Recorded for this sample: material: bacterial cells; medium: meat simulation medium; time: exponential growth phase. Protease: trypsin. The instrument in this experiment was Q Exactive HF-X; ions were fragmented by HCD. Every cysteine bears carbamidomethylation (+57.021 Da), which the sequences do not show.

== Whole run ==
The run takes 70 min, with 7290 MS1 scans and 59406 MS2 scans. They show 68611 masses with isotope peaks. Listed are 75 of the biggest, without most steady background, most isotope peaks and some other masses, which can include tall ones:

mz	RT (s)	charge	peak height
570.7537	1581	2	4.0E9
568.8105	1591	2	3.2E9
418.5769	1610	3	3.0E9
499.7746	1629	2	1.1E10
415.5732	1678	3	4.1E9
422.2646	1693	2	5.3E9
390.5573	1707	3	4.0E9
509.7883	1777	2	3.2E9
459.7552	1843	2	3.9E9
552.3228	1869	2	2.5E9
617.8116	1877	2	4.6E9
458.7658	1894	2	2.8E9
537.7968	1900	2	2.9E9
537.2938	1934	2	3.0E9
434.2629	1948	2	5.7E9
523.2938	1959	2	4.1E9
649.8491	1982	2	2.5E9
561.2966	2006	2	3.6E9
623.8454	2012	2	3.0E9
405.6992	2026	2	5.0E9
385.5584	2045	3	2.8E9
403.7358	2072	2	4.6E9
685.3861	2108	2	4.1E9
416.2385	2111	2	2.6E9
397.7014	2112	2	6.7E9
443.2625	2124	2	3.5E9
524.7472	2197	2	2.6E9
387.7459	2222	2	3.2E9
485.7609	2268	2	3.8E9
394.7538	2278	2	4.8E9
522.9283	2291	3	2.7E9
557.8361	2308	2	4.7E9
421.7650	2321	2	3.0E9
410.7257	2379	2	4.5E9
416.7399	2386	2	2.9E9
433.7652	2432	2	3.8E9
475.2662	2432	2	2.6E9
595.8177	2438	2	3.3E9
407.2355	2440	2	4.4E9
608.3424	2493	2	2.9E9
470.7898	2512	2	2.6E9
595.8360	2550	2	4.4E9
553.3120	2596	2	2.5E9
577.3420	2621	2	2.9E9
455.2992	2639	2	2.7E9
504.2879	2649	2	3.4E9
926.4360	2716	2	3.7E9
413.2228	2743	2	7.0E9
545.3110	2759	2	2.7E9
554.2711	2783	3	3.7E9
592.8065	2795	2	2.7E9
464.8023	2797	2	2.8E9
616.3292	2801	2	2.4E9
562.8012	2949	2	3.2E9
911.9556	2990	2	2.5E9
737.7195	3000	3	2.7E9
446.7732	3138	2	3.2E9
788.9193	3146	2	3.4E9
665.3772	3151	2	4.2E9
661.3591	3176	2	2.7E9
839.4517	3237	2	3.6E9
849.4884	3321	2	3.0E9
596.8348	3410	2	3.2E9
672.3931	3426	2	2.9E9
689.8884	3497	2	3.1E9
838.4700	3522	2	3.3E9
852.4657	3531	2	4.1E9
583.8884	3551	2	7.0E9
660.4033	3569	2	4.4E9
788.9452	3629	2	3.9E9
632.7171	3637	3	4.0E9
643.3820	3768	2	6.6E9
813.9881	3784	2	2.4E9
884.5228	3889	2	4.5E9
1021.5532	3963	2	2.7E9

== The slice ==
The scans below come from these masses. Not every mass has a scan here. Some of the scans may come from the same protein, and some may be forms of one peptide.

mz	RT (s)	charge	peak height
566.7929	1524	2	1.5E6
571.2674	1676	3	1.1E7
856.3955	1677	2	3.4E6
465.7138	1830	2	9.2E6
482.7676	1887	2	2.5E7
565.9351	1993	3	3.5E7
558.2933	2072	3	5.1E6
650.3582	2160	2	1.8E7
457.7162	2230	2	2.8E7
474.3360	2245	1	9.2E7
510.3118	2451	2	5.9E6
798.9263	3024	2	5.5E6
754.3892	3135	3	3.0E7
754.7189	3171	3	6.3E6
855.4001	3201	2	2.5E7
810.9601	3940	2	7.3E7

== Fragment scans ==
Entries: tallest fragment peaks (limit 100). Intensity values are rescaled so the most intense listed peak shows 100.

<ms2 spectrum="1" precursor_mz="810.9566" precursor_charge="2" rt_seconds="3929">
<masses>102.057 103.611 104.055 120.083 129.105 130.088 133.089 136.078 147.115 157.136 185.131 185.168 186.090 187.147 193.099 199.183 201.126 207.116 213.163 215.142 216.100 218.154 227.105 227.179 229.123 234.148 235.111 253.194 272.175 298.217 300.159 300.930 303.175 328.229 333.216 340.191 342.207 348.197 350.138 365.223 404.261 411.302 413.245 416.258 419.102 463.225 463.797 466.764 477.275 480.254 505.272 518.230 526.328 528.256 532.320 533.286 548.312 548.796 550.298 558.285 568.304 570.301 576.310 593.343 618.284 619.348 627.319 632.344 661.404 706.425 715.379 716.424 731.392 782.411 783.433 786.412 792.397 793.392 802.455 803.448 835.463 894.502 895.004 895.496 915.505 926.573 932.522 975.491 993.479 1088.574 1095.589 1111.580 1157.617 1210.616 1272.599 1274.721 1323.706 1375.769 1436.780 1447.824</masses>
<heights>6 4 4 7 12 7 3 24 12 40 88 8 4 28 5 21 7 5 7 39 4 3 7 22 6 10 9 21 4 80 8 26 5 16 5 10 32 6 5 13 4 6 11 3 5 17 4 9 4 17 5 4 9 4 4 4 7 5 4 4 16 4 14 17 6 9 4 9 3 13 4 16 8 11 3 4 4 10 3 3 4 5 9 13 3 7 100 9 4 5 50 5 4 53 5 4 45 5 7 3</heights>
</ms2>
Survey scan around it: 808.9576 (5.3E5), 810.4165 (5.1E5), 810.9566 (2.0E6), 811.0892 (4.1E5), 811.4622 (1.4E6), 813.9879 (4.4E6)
Likeliest peptide: ALILDYPEILDFAK
Certainty: very high
Could also be: none in contention
Source protein: serine-type D-Ala-D-Ala carboxypeptidase (CNY62_05985, A0A1D2M098)
Ions assigned:
ion	m/z
E immonium	102.057
F immonium	120.083
y1-H2O	129.105
y1-NH3	130.088
Y immonium	136.078
y1	147.115
a2	157.136
b2	185.131
internal LI-CO	199.183
y2-NH3	201.126
y2	218.154
internal PE	227.105
internal LI	227.179
internal LD	229.123
b3	298.217
internal PEI	340.191
internal ILD	342.207
y3-NH3	348.197
y3	365.223
b4	411.302
y4-NH3	463.225
y8(2+)	466.764
y4	480.254
internal ILDY	505.272
b5	526.328
internal PEILD	568.304
y5-NH3	576.310
y5	593.343
y6	706.425
internal PEILDF	715.379
precursor-NH3(2+)	802.455
y7	835.463
b8	915.505
y8	932.522
y9	1095.589
y10	1210.616
y11	1323.706
y12	1436.780

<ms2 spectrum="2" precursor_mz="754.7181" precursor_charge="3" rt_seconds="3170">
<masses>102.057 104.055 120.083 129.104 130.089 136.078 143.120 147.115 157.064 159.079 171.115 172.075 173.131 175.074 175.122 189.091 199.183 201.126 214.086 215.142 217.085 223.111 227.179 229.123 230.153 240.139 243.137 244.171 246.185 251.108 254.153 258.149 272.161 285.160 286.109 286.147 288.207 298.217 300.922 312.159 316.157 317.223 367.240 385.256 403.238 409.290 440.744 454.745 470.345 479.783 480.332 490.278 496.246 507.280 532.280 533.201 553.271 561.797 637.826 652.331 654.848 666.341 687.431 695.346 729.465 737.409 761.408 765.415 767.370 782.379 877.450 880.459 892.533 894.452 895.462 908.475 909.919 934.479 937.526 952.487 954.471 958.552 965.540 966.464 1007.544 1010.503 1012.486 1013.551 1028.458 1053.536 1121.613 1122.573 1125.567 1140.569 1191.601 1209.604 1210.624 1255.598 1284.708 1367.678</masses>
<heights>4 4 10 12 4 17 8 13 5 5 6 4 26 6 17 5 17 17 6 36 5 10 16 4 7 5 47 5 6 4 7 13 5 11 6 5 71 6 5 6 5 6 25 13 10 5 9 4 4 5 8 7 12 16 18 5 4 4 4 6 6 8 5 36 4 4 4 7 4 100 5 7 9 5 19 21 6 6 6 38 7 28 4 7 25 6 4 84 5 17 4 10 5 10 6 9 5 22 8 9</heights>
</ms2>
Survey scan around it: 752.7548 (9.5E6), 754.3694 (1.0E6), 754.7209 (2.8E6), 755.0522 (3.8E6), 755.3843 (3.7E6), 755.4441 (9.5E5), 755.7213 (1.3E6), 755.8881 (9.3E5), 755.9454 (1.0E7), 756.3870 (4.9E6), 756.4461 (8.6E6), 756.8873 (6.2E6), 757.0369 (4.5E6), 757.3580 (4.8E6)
Likeliest peptide: LELGPHNFVN[Deamidated]STGLSYEDIR
Certainty: very high
Could also be: none in contention
Source protein: serine-type D-Ala-D-Ala carboxypeptidase (CNY62_05985, A0A1D2M098)
Ions assigned:
ion	m/z
E immonium	102.057
F immonium	120.083
Y immonium	136.078
internal LG-CO	143.120
internal TG	159.079
internal LG	171.115
internal LS-CO	173.131
y1	175.122
internal ST	189.091
internal LS	201.126
a2	215.142
internal SY-CO	223.111
internal DI	229.123
internal GLS-H2O	240.139
b2	243.137
internal SY	251.108
internal GLS	258.149
y2	288.207
y3	403.238
b8(2+)	454.745
y4	532.280
y5	695.346
b7	761.408
y6	782.379
y7-H2O	877.450
y7	895.462
b8	908.475
y8-H2O	934.479
y8	952.487
b9	1007.544
y18(2+)	1010.503
y9	1053.536
b10	1122.573
y10	1140.569
b11-H2O	1191.601
b11	1209.604
y11	1255.598
b13	1367.678

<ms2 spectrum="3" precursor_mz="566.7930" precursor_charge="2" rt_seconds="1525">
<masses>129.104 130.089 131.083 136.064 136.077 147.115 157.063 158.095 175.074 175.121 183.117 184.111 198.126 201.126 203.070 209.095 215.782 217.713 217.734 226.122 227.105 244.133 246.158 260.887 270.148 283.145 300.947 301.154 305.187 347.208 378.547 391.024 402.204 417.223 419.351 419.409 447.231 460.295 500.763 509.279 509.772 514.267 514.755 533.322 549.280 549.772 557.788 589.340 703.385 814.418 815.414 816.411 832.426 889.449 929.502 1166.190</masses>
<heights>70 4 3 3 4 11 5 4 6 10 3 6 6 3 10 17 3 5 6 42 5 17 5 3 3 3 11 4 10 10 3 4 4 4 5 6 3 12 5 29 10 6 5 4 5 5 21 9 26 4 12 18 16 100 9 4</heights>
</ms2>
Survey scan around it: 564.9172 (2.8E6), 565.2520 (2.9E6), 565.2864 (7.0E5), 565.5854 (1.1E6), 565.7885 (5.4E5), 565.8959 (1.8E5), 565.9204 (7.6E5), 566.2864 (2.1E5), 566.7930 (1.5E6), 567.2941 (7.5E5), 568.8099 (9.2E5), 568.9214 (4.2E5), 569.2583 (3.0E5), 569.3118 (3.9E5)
Likeliest peptide: DKGENELTAR
Certainty: very high
Could also be: none in contention
Source protein: serine-type D-Ala-D-Ala carboxypeptidase (CNY62_05985, A0A1D2M098)
Ions assigned:
ion	m/z
y1-NH3	158.095
y1	175.121
b2-H2O	226.122
b2-NH3	227.105
b2	244.133
y2	246.158
b3-H2O	283.145
b3	301.154
y3	347.208
y4	460.295
y9-NH3(2+)	500.763
y9(2+)	509.279
precursor-H2O(2+)	557.788
y5	589.340
y6	703.385
y7-H2O	814.418
y7	832.426
y8	889.449

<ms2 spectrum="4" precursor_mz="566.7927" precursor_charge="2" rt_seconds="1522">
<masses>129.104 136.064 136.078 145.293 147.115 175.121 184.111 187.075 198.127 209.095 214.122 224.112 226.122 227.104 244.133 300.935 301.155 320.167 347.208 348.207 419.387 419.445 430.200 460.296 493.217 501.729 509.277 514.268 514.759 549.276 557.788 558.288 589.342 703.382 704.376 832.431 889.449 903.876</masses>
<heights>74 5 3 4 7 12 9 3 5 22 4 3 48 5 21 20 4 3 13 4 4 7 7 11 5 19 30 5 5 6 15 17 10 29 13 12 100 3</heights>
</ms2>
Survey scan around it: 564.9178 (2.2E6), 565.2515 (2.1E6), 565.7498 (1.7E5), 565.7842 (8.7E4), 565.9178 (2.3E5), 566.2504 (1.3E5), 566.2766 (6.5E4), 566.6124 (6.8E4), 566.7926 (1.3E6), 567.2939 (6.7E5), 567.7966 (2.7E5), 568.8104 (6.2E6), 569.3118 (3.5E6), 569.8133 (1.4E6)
Same precursor as scan 3 and at about the same time. Shared peaks include that scan's y1, y3, y4, y5, y6, y7, y8 and y9(2+).
Likeliest peptide: DKGENELTAR
Certainty: very high
Could also be: none in contention
Source protein: serine-type D-Ala-D-Ala carboxypeptidase (CNY62_05985, A0A1D2M098)
Ions assigned:
ion	m/z
y1	175.121
internal GE	187.075
b2-H2O	226.122
b2-NH3	227.104
b2	244.133
b3	301.155
y3	347.208
b4	430.200
y4	460.296
y9(2+)	509.277
precursor-H2O(2+)	557.788
precursor-H2O(2+) isotope	558.288
y5	589.342
y6	703.382
y7	832.431
y8	889.449

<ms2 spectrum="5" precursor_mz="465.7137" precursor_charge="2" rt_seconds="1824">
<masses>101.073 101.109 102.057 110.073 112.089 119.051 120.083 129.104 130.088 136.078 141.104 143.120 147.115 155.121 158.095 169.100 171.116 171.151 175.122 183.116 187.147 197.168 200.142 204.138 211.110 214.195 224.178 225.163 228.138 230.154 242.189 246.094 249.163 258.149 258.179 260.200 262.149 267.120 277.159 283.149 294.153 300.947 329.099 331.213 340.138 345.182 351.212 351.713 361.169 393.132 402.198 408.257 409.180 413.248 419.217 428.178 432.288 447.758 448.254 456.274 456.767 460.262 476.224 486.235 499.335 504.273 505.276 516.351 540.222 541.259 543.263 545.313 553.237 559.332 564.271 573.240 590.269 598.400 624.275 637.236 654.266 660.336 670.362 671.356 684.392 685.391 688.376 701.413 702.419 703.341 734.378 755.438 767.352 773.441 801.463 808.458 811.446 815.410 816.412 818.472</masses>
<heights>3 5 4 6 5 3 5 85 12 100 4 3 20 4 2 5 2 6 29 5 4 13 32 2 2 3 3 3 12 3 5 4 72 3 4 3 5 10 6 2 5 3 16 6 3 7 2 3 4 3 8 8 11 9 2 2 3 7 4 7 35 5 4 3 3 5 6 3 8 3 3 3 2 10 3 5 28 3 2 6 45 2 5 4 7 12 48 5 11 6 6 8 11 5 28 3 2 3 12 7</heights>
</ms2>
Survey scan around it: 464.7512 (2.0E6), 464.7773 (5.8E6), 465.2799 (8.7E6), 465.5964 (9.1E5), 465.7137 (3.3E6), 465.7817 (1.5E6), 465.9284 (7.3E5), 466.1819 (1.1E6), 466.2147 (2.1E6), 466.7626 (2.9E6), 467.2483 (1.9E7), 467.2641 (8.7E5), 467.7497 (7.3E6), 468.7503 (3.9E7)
Likeliest peptide: YINMM[Oxidation]DK
Certainty: high
Could also be: none in contention
Source protein: serine-type D-Ala-D-Ala carboxypeptidase (CNY62_05985, A0A1D2M098)
Ions assigned:
ion	m/z
K immonium	101.109
y1-H2O	129.104
y1-NH3	130.088
Y immonium	136.078
y1	147.115
a2	249.163
b2	277.159
y3-CH4SO	345.182
internal NMM[Oxidation]	393.132
y3	409.180
y4-CH4SO	476.224
y4	540.222
y5-CH4SO	590.269
y5-NH3	637.236
y5	654.266
y6	767.352

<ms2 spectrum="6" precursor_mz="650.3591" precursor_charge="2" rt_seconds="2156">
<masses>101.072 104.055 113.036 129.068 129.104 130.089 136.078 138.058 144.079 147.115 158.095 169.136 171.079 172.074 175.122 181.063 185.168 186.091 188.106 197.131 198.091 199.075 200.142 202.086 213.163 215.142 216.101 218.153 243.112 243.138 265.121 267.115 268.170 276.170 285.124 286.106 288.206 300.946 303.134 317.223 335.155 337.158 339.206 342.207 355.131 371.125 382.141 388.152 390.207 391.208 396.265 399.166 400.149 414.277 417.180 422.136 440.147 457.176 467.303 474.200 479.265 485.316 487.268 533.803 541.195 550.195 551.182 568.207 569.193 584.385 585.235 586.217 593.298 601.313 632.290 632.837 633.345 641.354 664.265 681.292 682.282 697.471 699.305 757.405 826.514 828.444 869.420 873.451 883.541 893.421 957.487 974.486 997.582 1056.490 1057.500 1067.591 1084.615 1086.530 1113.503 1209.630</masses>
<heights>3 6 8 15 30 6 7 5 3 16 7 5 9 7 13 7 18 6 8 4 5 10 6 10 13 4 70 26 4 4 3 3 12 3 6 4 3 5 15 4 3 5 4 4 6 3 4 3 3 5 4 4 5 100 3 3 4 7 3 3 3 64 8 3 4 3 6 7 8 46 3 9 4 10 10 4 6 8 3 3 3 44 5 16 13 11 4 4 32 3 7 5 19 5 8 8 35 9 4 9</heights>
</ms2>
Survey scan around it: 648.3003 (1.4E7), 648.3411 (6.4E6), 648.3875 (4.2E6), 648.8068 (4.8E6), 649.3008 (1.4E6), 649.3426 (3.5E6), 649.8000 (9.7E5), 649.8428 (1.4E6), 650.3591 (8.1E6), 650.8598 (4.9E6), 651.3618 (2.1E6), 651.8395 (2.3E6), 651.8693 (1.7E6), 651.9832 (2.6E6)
Likeliest peptide: TNSNGEIVAPVAK
Certainty: low
Could also be: TNSNGELVAPVAK (low)
I/L variants: identical fragment masses.
Source protein: serine-type D-Ala-D-Ala carboxypeptidase (CNY62_05985, A0A1D2M098)
Ions assigned for the leading candidate:
ion	m/z
y1-H2O	129.104
y1-NH3	130.089
internal NG-CO	144.079
y1	147.115
internal PV-CO	169.136
internal NG	172.074
a2	188.106
internal PV	197.131
b2-H2O	198.091
b2-NH3	199.075
y2-H2O	200.142
internal NS	202.086
internal EI-CO	215.142
b2	216.101
y2	218.153
internal EI	243.138
internal VAP	268.170
b3-H2O	285.124
b3-NH3	286.106
b3	303.134
y3	317.223
internal APVA	339.206
internal SNGE	388.152
y4-H2O	396.265
b4-H2O	399.166
b4-NH3	400.149
y4	414.277
b4	417.180
b5-NH3	457.176
b5	474.200
y5	485.316
y11-H2O(2+)	533.803
y6	584.385
b6-H2O	585.235
b6-NH3	586.217
precursor-H2O(2+)	641.354
y7	697.471
b7-NH3	699.305
y8	826.514
b9-NH3	869.420
y9	883.541
y10	997.582
y11-NH3	1067.591
y11	1084.615
Apparently also in the isolation window: VLEEAGVNPNTR (2+, m/z 649.85): y1 175.122, b2 213.163, y2 276.170, b3 342.207, y4 487.268, y5 601.313, y7 757.405, y8 828.444, y9 957.487, y10 1086.530

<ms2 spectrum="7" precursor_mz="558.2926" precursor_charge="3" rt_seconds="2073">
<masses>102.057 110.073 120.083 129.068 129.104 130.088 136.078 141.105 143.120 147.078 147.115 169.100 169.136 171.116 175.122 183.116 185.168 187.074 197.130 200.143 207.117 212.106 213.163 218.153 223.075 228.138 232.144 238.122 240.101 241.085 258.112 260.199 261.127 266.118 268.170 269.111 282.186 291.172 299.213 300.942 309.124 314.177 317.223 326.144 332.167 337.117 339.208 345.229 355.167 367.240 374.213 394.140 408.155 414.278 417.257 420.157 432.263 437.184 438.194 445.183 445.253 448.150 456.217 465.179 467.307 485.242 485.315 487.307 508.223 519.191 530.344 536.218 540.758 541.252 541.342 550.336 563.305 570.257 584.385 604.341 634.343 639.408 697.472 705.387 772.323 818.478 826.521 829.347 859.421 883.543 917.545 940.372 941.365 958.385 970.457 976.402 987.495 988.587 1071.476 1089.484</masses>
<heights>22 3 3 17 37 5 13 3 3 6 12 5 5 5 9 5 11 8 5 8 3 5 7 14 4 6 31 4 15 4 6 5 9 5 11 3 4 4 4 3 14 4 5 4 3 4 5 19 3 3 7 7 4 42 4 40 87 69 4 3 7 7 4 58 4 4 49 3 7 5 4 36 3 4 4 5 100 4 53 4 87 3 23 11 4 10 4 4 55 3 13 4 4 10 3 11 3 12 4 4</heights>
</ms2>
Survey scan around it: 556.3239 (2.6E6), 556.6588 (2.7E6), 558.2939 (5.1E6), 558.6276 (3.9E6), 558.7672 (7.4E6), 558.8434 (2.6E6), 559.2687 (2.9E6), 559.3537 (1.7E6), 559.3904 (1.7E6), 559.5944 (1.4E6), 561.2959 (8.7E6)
Likeliest peptide: EDKTNSN[Deamidated]GEIVAPVAK
Certainty: high
Could also be: none in contention
Source protein: serine-type D-Ala-D-Ala carboxypeptidase (CNY62_05985, A0A1D2M098)
Ions assigned:
ion	m/z
a1	102.057
y1-H2O	129.104
y1-NH3	130.088
y1	147.115
y2-H2O	200.143
y2	218.153
internal VAP	268.170
y3-H2O	299.213
y3	317.223
internal APVA	339.208
b3-H2O	355.167
internal VAPV	367.240
y4	414.278
b4-H2O	456.217
y5	485.315
b5-H2O	570.257
y6	584.385
y7	697.472
b7-H2O	772.323
y8	826.521
b8-H2O	829.347
y9	883.543
b9-H2O	958.385
b9	976.402
b10-H2O	1071.476
b10	1089.484

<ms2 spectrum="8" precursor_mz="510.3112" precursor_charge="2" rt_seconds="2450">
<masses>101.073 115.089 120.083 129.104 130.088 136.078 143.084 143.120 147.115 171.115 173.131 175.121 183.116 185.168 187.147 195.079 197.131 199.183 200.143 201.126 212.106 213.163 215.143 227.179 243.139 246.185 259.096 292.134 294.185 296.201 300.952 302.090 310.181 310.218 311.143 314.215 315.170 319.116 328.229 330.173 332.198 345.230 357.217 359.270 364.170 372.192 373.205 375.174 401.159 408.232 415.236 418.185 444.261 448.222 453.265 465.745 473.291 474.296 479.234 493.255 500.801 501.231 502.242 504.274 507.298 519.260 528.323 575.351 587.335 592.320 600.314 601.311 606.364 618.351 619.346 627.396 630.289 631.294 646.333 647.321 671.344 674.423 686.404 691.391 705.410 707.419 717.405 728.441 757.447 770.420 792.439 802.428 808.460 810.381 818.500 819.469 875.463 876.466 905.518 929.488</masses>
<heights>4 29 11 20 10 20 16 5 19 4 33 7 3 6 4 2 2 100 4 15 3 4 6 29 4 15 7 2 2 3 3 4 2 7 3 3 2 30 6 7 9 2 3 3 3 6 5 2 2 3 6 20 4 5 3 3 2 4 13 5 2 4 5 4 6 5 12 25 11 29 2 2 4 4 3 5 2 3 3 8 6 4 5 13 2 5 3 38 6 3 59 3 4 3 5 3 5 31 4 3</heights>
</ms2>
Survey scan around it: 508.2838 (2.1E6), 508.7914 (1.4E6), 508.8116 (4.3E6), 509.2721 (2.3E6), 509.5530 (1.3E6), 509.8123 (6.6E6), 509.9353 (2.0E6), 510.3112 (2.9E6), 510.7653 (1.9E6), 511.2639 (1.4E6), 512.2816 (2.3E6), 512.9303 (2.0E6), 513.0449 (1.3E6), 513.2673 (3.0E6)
Likeliest peptide: LITVIM[Oxidation]NAK isolated at M+1
Certainty: very high
Could also be: none in contention
Source protein: serine-type D-Ala-D-Ala carboxypeptidase (CNY62_05985, A0A1D2M098)
Ions assigned:
ion	m/z
y1-H2O	129.104
y1-NH3	130.088
y1	147.115
a2	199.183
y2-H2O	200.143
y2-NH3	201.126
b2	227.179
b3-H2O	310.218
y3-NH3	315.170
b3	328.229
y3	332.198
internal IM[Oxidation]N	375.174
y4-CH4SO	415.236
y8-H2O(2+)	444.261
y8(2+)	453.265
y4	479.234
precursor-H2O(2+)	500.801
y5-CH4SO	528.323
y5	592.320
y6-CH4SO	627.396
y6	691.391
y7-CH4SO	728.441
y7	792.439
y8	905.518

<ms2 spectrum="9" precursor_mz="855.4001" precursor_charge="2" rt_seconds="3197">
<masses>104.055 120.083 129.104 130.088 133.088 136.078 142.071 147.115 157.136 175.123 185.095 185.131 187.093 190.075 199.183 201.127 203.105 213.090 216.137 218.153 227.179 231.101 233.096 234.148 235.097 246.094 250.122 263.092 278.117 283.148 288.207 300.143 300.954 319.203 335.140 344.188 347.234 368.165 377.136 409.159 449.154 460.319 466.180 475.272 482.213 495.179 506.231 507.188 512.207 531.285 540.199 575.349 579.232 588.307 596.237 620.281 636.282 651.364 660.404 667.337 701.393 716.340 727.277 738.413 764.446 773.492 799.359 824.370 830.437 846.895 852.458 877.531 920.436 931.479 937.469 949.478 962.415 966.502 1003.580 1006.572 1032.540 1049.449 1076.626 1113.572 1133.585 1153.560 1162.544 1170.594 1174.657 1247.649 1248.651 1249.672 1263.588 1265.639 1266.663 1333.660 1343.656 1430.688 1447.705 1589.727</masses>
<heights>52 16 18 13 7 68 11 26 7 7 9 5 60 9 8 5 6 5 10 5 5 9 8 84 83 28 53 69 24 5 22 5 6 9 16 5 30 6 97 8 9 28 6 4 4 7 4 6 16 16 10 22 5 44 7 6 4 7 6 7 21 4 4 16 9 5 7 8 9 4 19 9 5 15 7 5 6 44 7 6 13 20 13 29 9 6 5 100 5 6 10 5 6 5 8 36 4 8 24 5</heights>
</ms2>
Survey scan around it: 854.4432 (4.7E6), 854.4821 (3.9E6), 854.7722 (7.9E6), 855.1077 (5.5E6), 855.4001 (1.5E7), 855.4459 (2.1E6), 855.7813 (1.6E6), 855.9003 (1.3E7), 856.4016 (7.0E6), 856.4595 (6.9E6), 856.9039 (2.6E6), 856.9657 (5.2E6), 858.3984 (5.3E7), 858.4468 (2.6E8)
Likeliest peptide: MMNYGFNNYDLISK
Certainty: very high
Could also be: none in contention
Source protein: serine-type D-Ala-D-Ala carboxypeptidase (CNY62_05985, A0A1D2M098)
Ions assigned:
ion	m/z
M immonium	104.055
F immonium	120.083
y1-H2O	129.104
y1-NH3	130.088
Y immonium	136.078
y1	147.115
internal LI-CO	199.183
internal IS	201.127
y2-H2O	216.137
internal LI	227.179
y2	234.148
a2	235.097
internal MN	246.094
internal NY-CO	250.122
b2	263.092
internal NY	278.117
internal NYG	335.140
y3	347.234
internal YGF	368.165
b3	377.136
internal MNY	409.159
y4	460.319
internal MNYG	466.180
internal NYGF	482.213
internal NYDL	506.231
internal NNYD	507.188
a4	512.207
b4	540.199
y5	575.349
y11(2+)	667.337
y6	738.413
y7	852.458
y8-NH3	949.478
y8	966.502
y9	1113.572
y10-NH3	1153.560
y10	1170.594
y11	1333.660
y12-NH3	1430.688
y12	1447.705
Apparently also in the isolation window: MSVETISYYMSNER (2+, m/z 855.39): y1 175.123, y5 636.282, y7 962.415, y8 1049.449, y10 1263.588

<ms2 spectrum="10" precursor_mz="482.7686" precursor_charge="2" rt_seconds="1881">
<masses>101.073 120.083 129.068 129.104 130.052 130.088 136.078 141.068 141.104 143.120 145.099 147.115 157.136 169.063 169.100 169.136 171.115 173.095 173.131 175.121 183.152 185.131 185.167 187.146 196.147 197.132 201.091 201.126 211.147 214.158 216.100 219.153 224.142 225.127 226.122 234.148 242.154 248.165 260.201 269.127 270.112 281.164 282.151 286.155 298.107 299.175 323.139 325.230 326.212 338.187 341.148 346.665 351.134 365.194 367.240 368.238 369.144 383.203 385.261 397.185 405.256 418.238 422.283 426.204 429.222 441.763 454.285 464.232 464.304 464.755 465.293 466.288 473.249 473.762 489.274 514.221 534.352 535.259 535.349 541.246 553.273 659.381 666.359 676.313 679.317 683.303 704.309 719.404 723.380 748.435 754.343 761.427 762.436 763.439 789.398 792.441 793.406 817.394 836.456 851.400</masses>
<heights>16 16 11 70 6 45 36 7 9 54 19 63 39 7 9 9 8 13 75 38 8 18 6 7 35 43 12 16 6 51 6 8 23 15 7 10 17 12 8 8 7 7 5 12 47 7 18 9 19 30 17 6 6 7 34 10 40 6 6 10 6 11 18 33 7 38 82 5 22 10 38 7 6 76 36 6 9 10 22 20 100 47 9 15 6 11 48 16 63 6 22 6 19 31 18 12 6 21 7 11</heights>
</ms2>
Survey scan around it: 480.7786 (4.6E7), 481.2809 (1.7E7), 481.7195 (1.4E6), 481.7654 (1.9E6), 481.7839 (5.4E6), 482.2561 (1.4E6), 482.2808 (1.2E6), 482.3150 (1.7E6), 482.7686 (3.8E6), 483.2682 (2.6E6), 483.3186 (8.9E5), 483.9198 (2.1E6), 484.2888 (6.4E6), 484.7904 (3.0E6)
Likeliest peptide: QLGIASM[Oxidation]TK
Certainty: very high
Could also be: none in contention
Source protein: serine-type D-Ala-D-Ala carboxypeptidase (CNY62_05985, A0A1D2M098)
Ions assigned:
ion	m/z
a1	101.073
y1-H2O	129.104
y1-NH3	130.088
y1	147.115
a2	214.158
b2-H2O	224.142
b2-NH3	225.127
b2	242.154
y2	248.165
b3-H2O	281.164
b3-NH3	282.151
b3	299.175
y4-CH4SO	418.238
b5-H2O	465.293
precursor-H2O(2+)	473.762
y5-CH4SO	489.274
y5-H2O	535.259
y5	553.273
y7-CH4SO	659.381
y6	666.359
y7	723.380

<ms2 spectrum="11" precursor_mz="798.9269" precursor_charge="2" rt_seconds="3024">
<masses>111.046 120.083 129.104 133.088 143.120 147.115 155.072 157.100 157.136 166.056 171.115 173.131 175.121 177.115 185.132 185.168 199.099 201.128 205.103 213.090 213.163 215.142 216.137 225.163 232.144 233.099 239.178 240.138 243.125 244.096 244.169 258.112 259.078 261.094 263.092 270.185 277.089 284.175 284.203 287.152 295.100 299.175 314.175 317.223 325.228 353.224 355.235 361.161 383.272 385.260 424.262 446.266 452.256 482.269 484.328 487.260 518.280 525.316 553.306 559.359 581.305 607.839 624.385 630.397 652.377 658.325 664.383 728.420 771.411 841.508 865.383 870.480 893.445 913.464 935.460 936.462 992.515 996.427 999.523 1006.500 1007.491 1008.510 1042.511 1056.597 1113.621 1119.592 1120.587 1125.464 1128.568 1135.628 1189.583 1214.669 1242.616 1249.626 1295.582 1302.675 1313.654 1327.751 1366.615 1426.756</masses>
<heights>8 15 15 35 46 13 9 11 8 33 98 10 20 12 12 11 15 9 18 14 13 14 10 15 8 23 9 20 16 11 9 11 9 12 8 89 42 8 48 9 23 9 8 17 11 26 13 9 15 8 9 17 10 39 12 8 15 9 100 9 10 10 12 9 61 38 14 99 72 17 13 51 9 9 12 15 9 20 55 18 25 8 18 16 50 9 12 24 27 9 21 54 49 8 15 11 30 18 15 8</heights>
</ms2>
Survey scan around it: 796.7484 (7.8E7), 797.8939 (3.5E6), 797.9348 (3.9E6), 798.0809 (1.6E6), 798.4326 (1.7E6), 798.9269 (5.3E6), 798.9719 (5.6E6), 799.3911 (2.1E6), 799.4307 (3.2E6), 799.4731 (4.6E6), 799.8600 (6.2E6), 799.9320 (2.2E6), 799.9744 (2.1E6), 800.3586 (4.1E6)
Likeliest peptide: no confident match

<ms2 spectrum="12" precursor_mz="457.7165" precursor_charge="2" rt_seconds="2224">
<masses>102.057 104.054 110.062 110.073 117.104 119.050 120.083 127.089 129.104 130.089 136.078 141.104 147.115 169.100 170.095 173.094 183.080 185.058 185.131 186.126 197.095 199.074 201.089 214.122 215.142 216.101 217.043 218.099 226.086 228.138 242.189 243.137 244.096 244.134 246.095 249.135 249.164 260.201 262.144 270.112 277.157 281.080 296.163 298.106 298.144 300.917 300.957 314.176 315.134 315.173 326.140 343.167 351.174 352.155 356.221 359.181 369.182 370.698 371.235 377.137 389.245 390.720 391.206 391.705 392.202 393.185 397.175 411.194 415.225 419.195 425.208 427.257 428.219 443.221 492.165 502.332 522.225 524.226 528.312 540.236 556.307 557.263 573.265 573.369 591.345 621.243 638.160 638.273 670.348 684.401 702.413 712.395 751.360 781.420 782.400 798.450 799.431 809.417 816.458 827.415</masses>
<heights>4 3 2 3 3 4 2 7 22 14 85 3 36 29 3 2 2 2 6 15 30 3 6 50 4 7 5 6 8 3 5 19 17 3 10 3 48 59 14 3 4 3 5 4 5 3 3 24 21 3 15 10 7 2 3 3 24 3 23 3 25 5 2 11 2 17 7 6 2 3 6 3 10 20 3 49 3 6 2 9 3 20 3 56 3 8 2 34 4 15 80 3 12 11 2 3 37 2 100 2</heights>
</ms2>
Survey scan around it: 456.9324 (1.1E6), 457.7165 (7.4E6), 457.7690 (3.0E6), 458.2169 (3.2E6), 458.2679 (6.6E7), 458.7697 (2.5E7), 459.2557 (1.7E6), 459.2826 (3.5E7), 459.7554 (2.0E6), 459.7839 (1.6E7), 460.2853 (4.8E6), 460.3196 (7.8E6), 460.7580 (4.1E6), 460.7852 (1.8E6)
Relative to scan 5, this peptide measures about 15.99 Da lighter. Recurring here: scan 5's b2 and y1. Moved by the same mass: that scan's y3 to 393.185, y4 to 524.226, y5 to 638.273, y6 to 751.360.
Likeliest peptide: YINMMDK
Certainty: very high
Could also be: none in contention
Source protein: serine-type D-Ala-D-Ala carboxypeptidase (CNY62_05985, A0A1D2M098)
Ions assigned:
ion	m/z
M immonium	104.054
y1-H2O	129.104
y1-NH3	130.089
Y immonium	136.078
y1	147.115
y2-H2O	244.134
a2	249.164
y2	262.144
b2	277.157
internal INM	359.181
internal NMM	377.137
b3	391.206
y3	393.185
internal NMMD	492.165
y4	524.226
y5-NH3	621.243
y5	638.273
y6	751.360
Apparently also in the isolation window: VNEALEIK (2+, m/z 458.27): b2 214.122, y2 260.201, b3 343.167, y3 389.245, y4 502.332, y5 573.369, y6 702.413, y7 816.458

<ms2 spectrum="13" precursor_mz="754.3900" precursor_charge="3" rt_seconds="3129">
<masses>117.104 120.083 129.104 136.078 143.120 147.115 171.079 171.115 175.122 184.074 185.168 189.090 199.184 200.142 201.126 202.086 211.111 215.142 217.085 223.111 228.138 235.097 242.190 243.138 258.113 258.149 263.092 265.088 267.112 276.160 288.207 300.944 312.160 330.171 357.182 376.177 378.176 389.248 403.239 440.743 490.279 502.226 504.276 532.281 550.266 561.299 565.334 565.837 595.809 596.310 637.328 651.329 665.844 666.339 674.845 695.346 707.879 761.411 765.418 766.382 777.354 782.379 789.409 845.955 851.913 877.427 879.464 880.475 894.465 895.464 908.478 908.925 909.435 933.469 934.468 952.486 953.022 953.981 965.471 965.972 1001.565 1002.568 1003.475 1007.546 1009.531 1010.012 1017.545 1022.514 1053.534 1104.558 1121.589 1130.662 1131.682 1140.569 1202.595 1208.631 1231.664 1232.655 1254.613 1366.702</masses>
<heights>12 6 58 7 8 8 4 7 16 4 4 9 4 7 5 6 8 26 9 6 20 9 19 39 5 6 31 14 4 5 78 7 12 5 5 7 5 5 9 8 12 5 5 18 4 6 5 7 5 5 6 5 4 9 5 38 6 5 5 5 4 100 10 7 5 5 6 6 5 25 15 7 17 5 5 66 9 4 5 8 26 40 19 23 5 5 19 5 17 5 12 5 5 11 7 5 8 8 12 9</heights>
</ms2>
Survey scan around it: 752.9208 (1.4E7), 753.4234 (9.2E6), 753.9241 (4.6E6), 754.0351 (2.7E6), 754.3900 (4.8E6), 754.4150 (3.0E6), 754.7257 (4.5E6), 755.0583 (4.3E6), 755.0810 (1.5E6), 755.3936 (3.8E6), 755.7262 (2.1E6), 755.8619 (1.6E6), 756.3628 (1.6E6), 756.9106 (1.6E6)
Against scan 2, the neutral mass is about 0.98 Da lighter. Shared peaks include that scan's y3, y4, y5, y6, y7, y8, y9 and y10. Shifted by that mass, divided by the ion's charge: that scan's b10 to 1121.589, b11 to 1208.631, b13 to 1366.702, y11 to 1254.613, y18(2+) to 1010.012.
Likeliest peptide: LELGPHNFVNSTGLSYEDIR
Certainty: very high
Could also be: none in contention
Source protein: serine-type D-Ala-D-Ala carboxypeptidase (CNY62_05985, A0A1D2M098)
Ions assigned:
ion	m/z
F immonium	120.083
Y immonium	136.078
internal LG-CO	143.120
internal ST-H2O	171.079
internal LG	171.115
y1	175.122
internal NS-H2O	184.074
internal ST	189.090
internal LS	201.126
internal NS	202.086
a2	215.142
b2	243.138
internal GLS	258.149
y2	288.207
y3	403.239
b9(2+)	504.276
y4	532.281
b10(2+)	561.299
b11-H2O(2+)	595.809
b11-H2O(2+) isotope	596.310
b13-H2O(2+)	674.845
y5	695.346
b7	761.411
y6	782.379
a8	880.475
y7	895.464
b8	908.478
y8-H2O	934.468
y8	952.486
b9	1007.546
y18(2+)	1010.012
y9	1053.534
b10-NH3	1104.558
b10	1121.589
y10	1140.569
b11	1208.631
y11	1254.613
b13	1366.702

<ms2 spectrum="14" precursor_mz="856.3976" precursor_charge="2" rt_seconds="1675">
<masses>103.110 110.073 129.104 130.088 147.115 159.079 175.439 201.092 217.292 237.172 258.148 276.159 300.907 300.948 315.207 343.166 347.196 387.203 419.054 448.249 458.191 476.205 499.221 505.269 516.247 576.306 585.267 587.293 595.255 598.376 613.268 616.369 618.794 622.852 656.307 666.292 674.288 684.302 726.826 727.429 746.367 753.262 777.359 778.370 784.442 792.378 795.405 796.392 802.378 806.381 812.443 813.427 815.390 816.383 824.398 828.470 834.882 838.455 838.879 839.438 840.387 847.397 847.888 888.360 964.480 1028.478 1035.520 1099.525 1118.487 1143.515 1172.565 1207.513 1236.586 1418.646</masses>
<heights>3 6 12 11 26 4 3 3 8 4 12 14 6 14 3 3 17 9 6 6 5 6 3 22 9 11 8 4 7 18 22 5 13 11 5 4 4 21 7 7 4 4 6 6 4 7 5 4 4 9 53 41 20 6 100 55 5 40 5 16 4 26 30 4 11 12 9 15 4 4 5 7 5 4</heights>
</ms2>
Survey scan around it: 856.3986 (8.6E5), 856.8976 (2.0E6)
Likeliest peptide: TGTTDHAGM[Oxidation]TFAGTAEK
Certainty: very high
Could also be: none in contention
Source protein: serine-type D-Ala-D-Ala carboxypeptidase (CNY62_05985, A0A1D2M098)
Ions assigned:
ion	m/z
H immonium	110.073
y1-H2O	129.104
y1-NH3	130.088
y1	147.115
b2	159.079
y2-H2O	258.148
y2	276.159
b4-H2O	343.166
y3	347.196
y4	448.249
b5-H2O	458.191
b5	476.205
y5	505.269
y6	576.306
a6	585.267
b6-H2O	595.255
b6	613.268
y12(2+)	618.794
a7	656.307
b7-H2O	666.292
b14-H2O(2+)	674.288
b7	684.302
y14(2+)	726.826
y15(2+)	777.359
precursor-CH4SO(2+)	824.398
precursor-H2O(2+)	847.397
precursor-NH3(2+)	847.888
b9	888.360
y10-CH4SO	964.480
y10	1028.478
y11-CH4SO	1035.520
y11	1099.525
b11-H2O	1118.487
b12-CH4SO	1143.515
b12	1207.513
y12	1236.586

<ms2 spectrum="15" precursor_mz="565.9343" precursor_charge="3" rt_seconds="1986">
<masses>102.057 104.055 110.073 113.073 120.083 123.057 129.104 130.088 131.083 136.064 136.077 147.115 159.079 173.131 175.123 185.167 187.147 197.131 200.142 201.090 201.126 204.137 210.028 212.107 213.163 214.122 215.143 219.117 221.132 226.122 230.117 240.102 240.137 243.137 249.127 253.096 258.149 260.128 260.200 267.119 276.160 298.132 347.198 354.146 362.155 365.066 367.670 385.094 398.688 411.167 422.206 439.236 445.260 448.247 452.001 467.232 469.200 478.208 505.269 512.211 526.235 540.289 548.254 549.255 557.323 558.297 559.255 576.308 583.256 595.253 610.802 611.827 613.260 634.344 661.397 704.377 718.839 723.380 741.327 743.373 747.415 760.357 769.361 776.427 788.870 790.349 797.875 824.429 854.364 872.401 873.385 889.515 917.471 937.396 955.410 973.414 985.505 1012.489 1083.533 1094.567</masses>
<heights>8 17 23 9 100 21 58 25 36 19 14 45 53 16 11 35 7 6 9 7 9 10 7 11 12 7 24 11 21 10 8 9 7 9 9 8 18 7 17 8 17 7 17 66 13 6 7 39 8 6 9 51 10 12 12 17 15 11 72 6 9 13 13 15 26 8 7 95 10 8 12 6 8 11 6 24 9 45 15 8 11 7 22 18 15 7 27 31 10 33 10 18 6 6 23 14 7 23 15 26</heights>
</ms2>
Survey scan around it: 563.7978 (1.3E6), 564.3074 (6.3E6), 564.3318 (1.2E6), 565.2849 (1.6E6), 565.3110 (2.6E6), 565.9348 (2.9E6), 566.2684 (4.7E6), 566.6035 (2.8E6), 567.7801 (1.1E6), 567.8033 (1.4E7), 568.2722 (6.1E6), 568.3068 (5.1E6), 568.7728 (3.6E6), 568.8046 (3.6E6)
Compared with scan 14, this peptide measures about 16.00 Da lighter. The peaks in common include that scan's b2, y1, y2, y3, y4, y5 and y6. Shifted by that mass, divided by the ion's charge: that scan's y10 to 1012.489, y11 to 1083.533, y12(2+) to 610.802, y14(2+) to 718.839, y15(2+) to 769.361.
Likeliest peptide: TGTTDHAGMTFAGTAEK
Certainty: very high
Could also be: none in contention
Source protein: serine-type D-Ala-D-Ala carboxypeptidase (CNY62_05985, A0A1D2M098)
Ions assigned:
ion	m/z
E immonium	102.057
M immonium	104.055
H immonium	110.073
F immonium	120.083
y1-H2O	129.104
y1-NH3	130.088
a2	131.083
y1	147.115
b2	159.079
internal AE	201.090
internal AGT-H2O	212.107
internal FA	219.117
internal TF-CO	221.132
internal AGT	230.117
internal TF	249.127
internal DH	253.096
y2-H2O	258.149
b3	260.128
y2	276.160
b6-H2O(2+)	298.132
y3	347.198
internal TDH	354.146
y4	448.247
b10-H2O(2+)	478.208
y5	505.269
y6-H2O	558.297
y6	576.308
b6-H2O	595.253
y12(2+)	610.802
y14(2+)	718.839
y7	723.380
b8	741.327
y15-H2O(2+)	760.357
y15(2+)	769.361
y16-H2O(2+)	788.870
y16(2+)	797.875
y8	824.429
b9-H2O	854.364
b10-H2O	955.410
b10	973.414
y10	1012.489
y11	1083.533

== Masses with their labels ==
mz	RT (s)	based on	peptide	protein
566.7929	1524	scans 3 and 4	DKGENELTAR	serine-type D-Ala-D-Ala carboxypeptidase (A0A1D2M098)
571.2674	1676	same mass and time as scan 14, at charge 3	TGTTDHAGM[Oxidation]TFAGTAEK	serine-type D-Ala-D-Ala carboxypeptidase (A0A1D2M098)
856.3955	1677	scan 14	TGTTDHAGM[Oxidation]TFAGTAEK	serine-type D-Ala-D-Ala carboxypeptidase (A0A1D2M098)
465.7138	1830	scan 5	YINMM[Oxidation]DK	serine-type D-Ala-D-Ala carboxypeptidase (A0A1D2M098)
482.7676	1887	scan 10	QLGIASM[Oxidation]TK	serine-type D-Ala-D-Ala carboxypeptidase (A0A1D2M098)
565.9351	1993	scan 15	TGTTDHAGMTFAGTAEK	serine-type D-Ala-D-Ala carboxypeptidase (A0A1D2M098)
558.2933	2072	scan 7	EDKTNSN[Deamidated]GEIVAPVAK	serine-type D-Ala-D-Ala carboxypeptidase (A0A1D2M098)
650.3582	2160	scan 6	TNSNGEIVAPVAK (I or L uncertain)	serine-type D-Ala-D-Ala carboxypeptidase (A0A1D2M098)
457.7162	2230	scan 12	YINMMDK	serine-type D-Ala-D-Ala carboxypeptidase (A0A1D2M098)
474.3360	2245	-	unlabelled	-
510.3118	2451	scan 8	LITVIM[Oxidation]NAK isolated at M+1	serine-type D-Ala-D-Ala carboxypeptidase (A0A1D2M098)
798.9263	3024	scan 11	unlabelled	-
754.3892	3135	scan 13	LELGPHNFVNSTGLSYEDIR	serine-type D-Ala-D-Ala carboxypeptidase (A0A1D2M098)
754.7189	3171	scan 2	LELGPHNFVN[Deamidated]STGLSYEDIR	serine-type D-Ala-D-Ala carboxypeptidase (A0A1D2M098)
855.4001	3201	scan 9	MMNYGFNNYDLISK	serine-type D-Ala-D-Ala carboxypeptidase (A0A1D2M098)
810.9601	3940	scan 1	ALILDYPEILDFAK	serine-type D-Ala-D-Ala carboxypeptidase (A0A1D2M098)

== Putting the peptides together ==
- Scans 1, 2, 3, 4, 5, 6, 7, 8, 9, 10, 12, 13, 14 and 15: 10 peptides of serine-type D-Ala-D-Ala carboxypeptidase (CNY62_05985, A0A1D2M098). These scans cover residues 60-68, 149-155, 160-179, 186-195, 203-216, 256-272, 277-285, 305-318 and 364-379 of its 448 residues.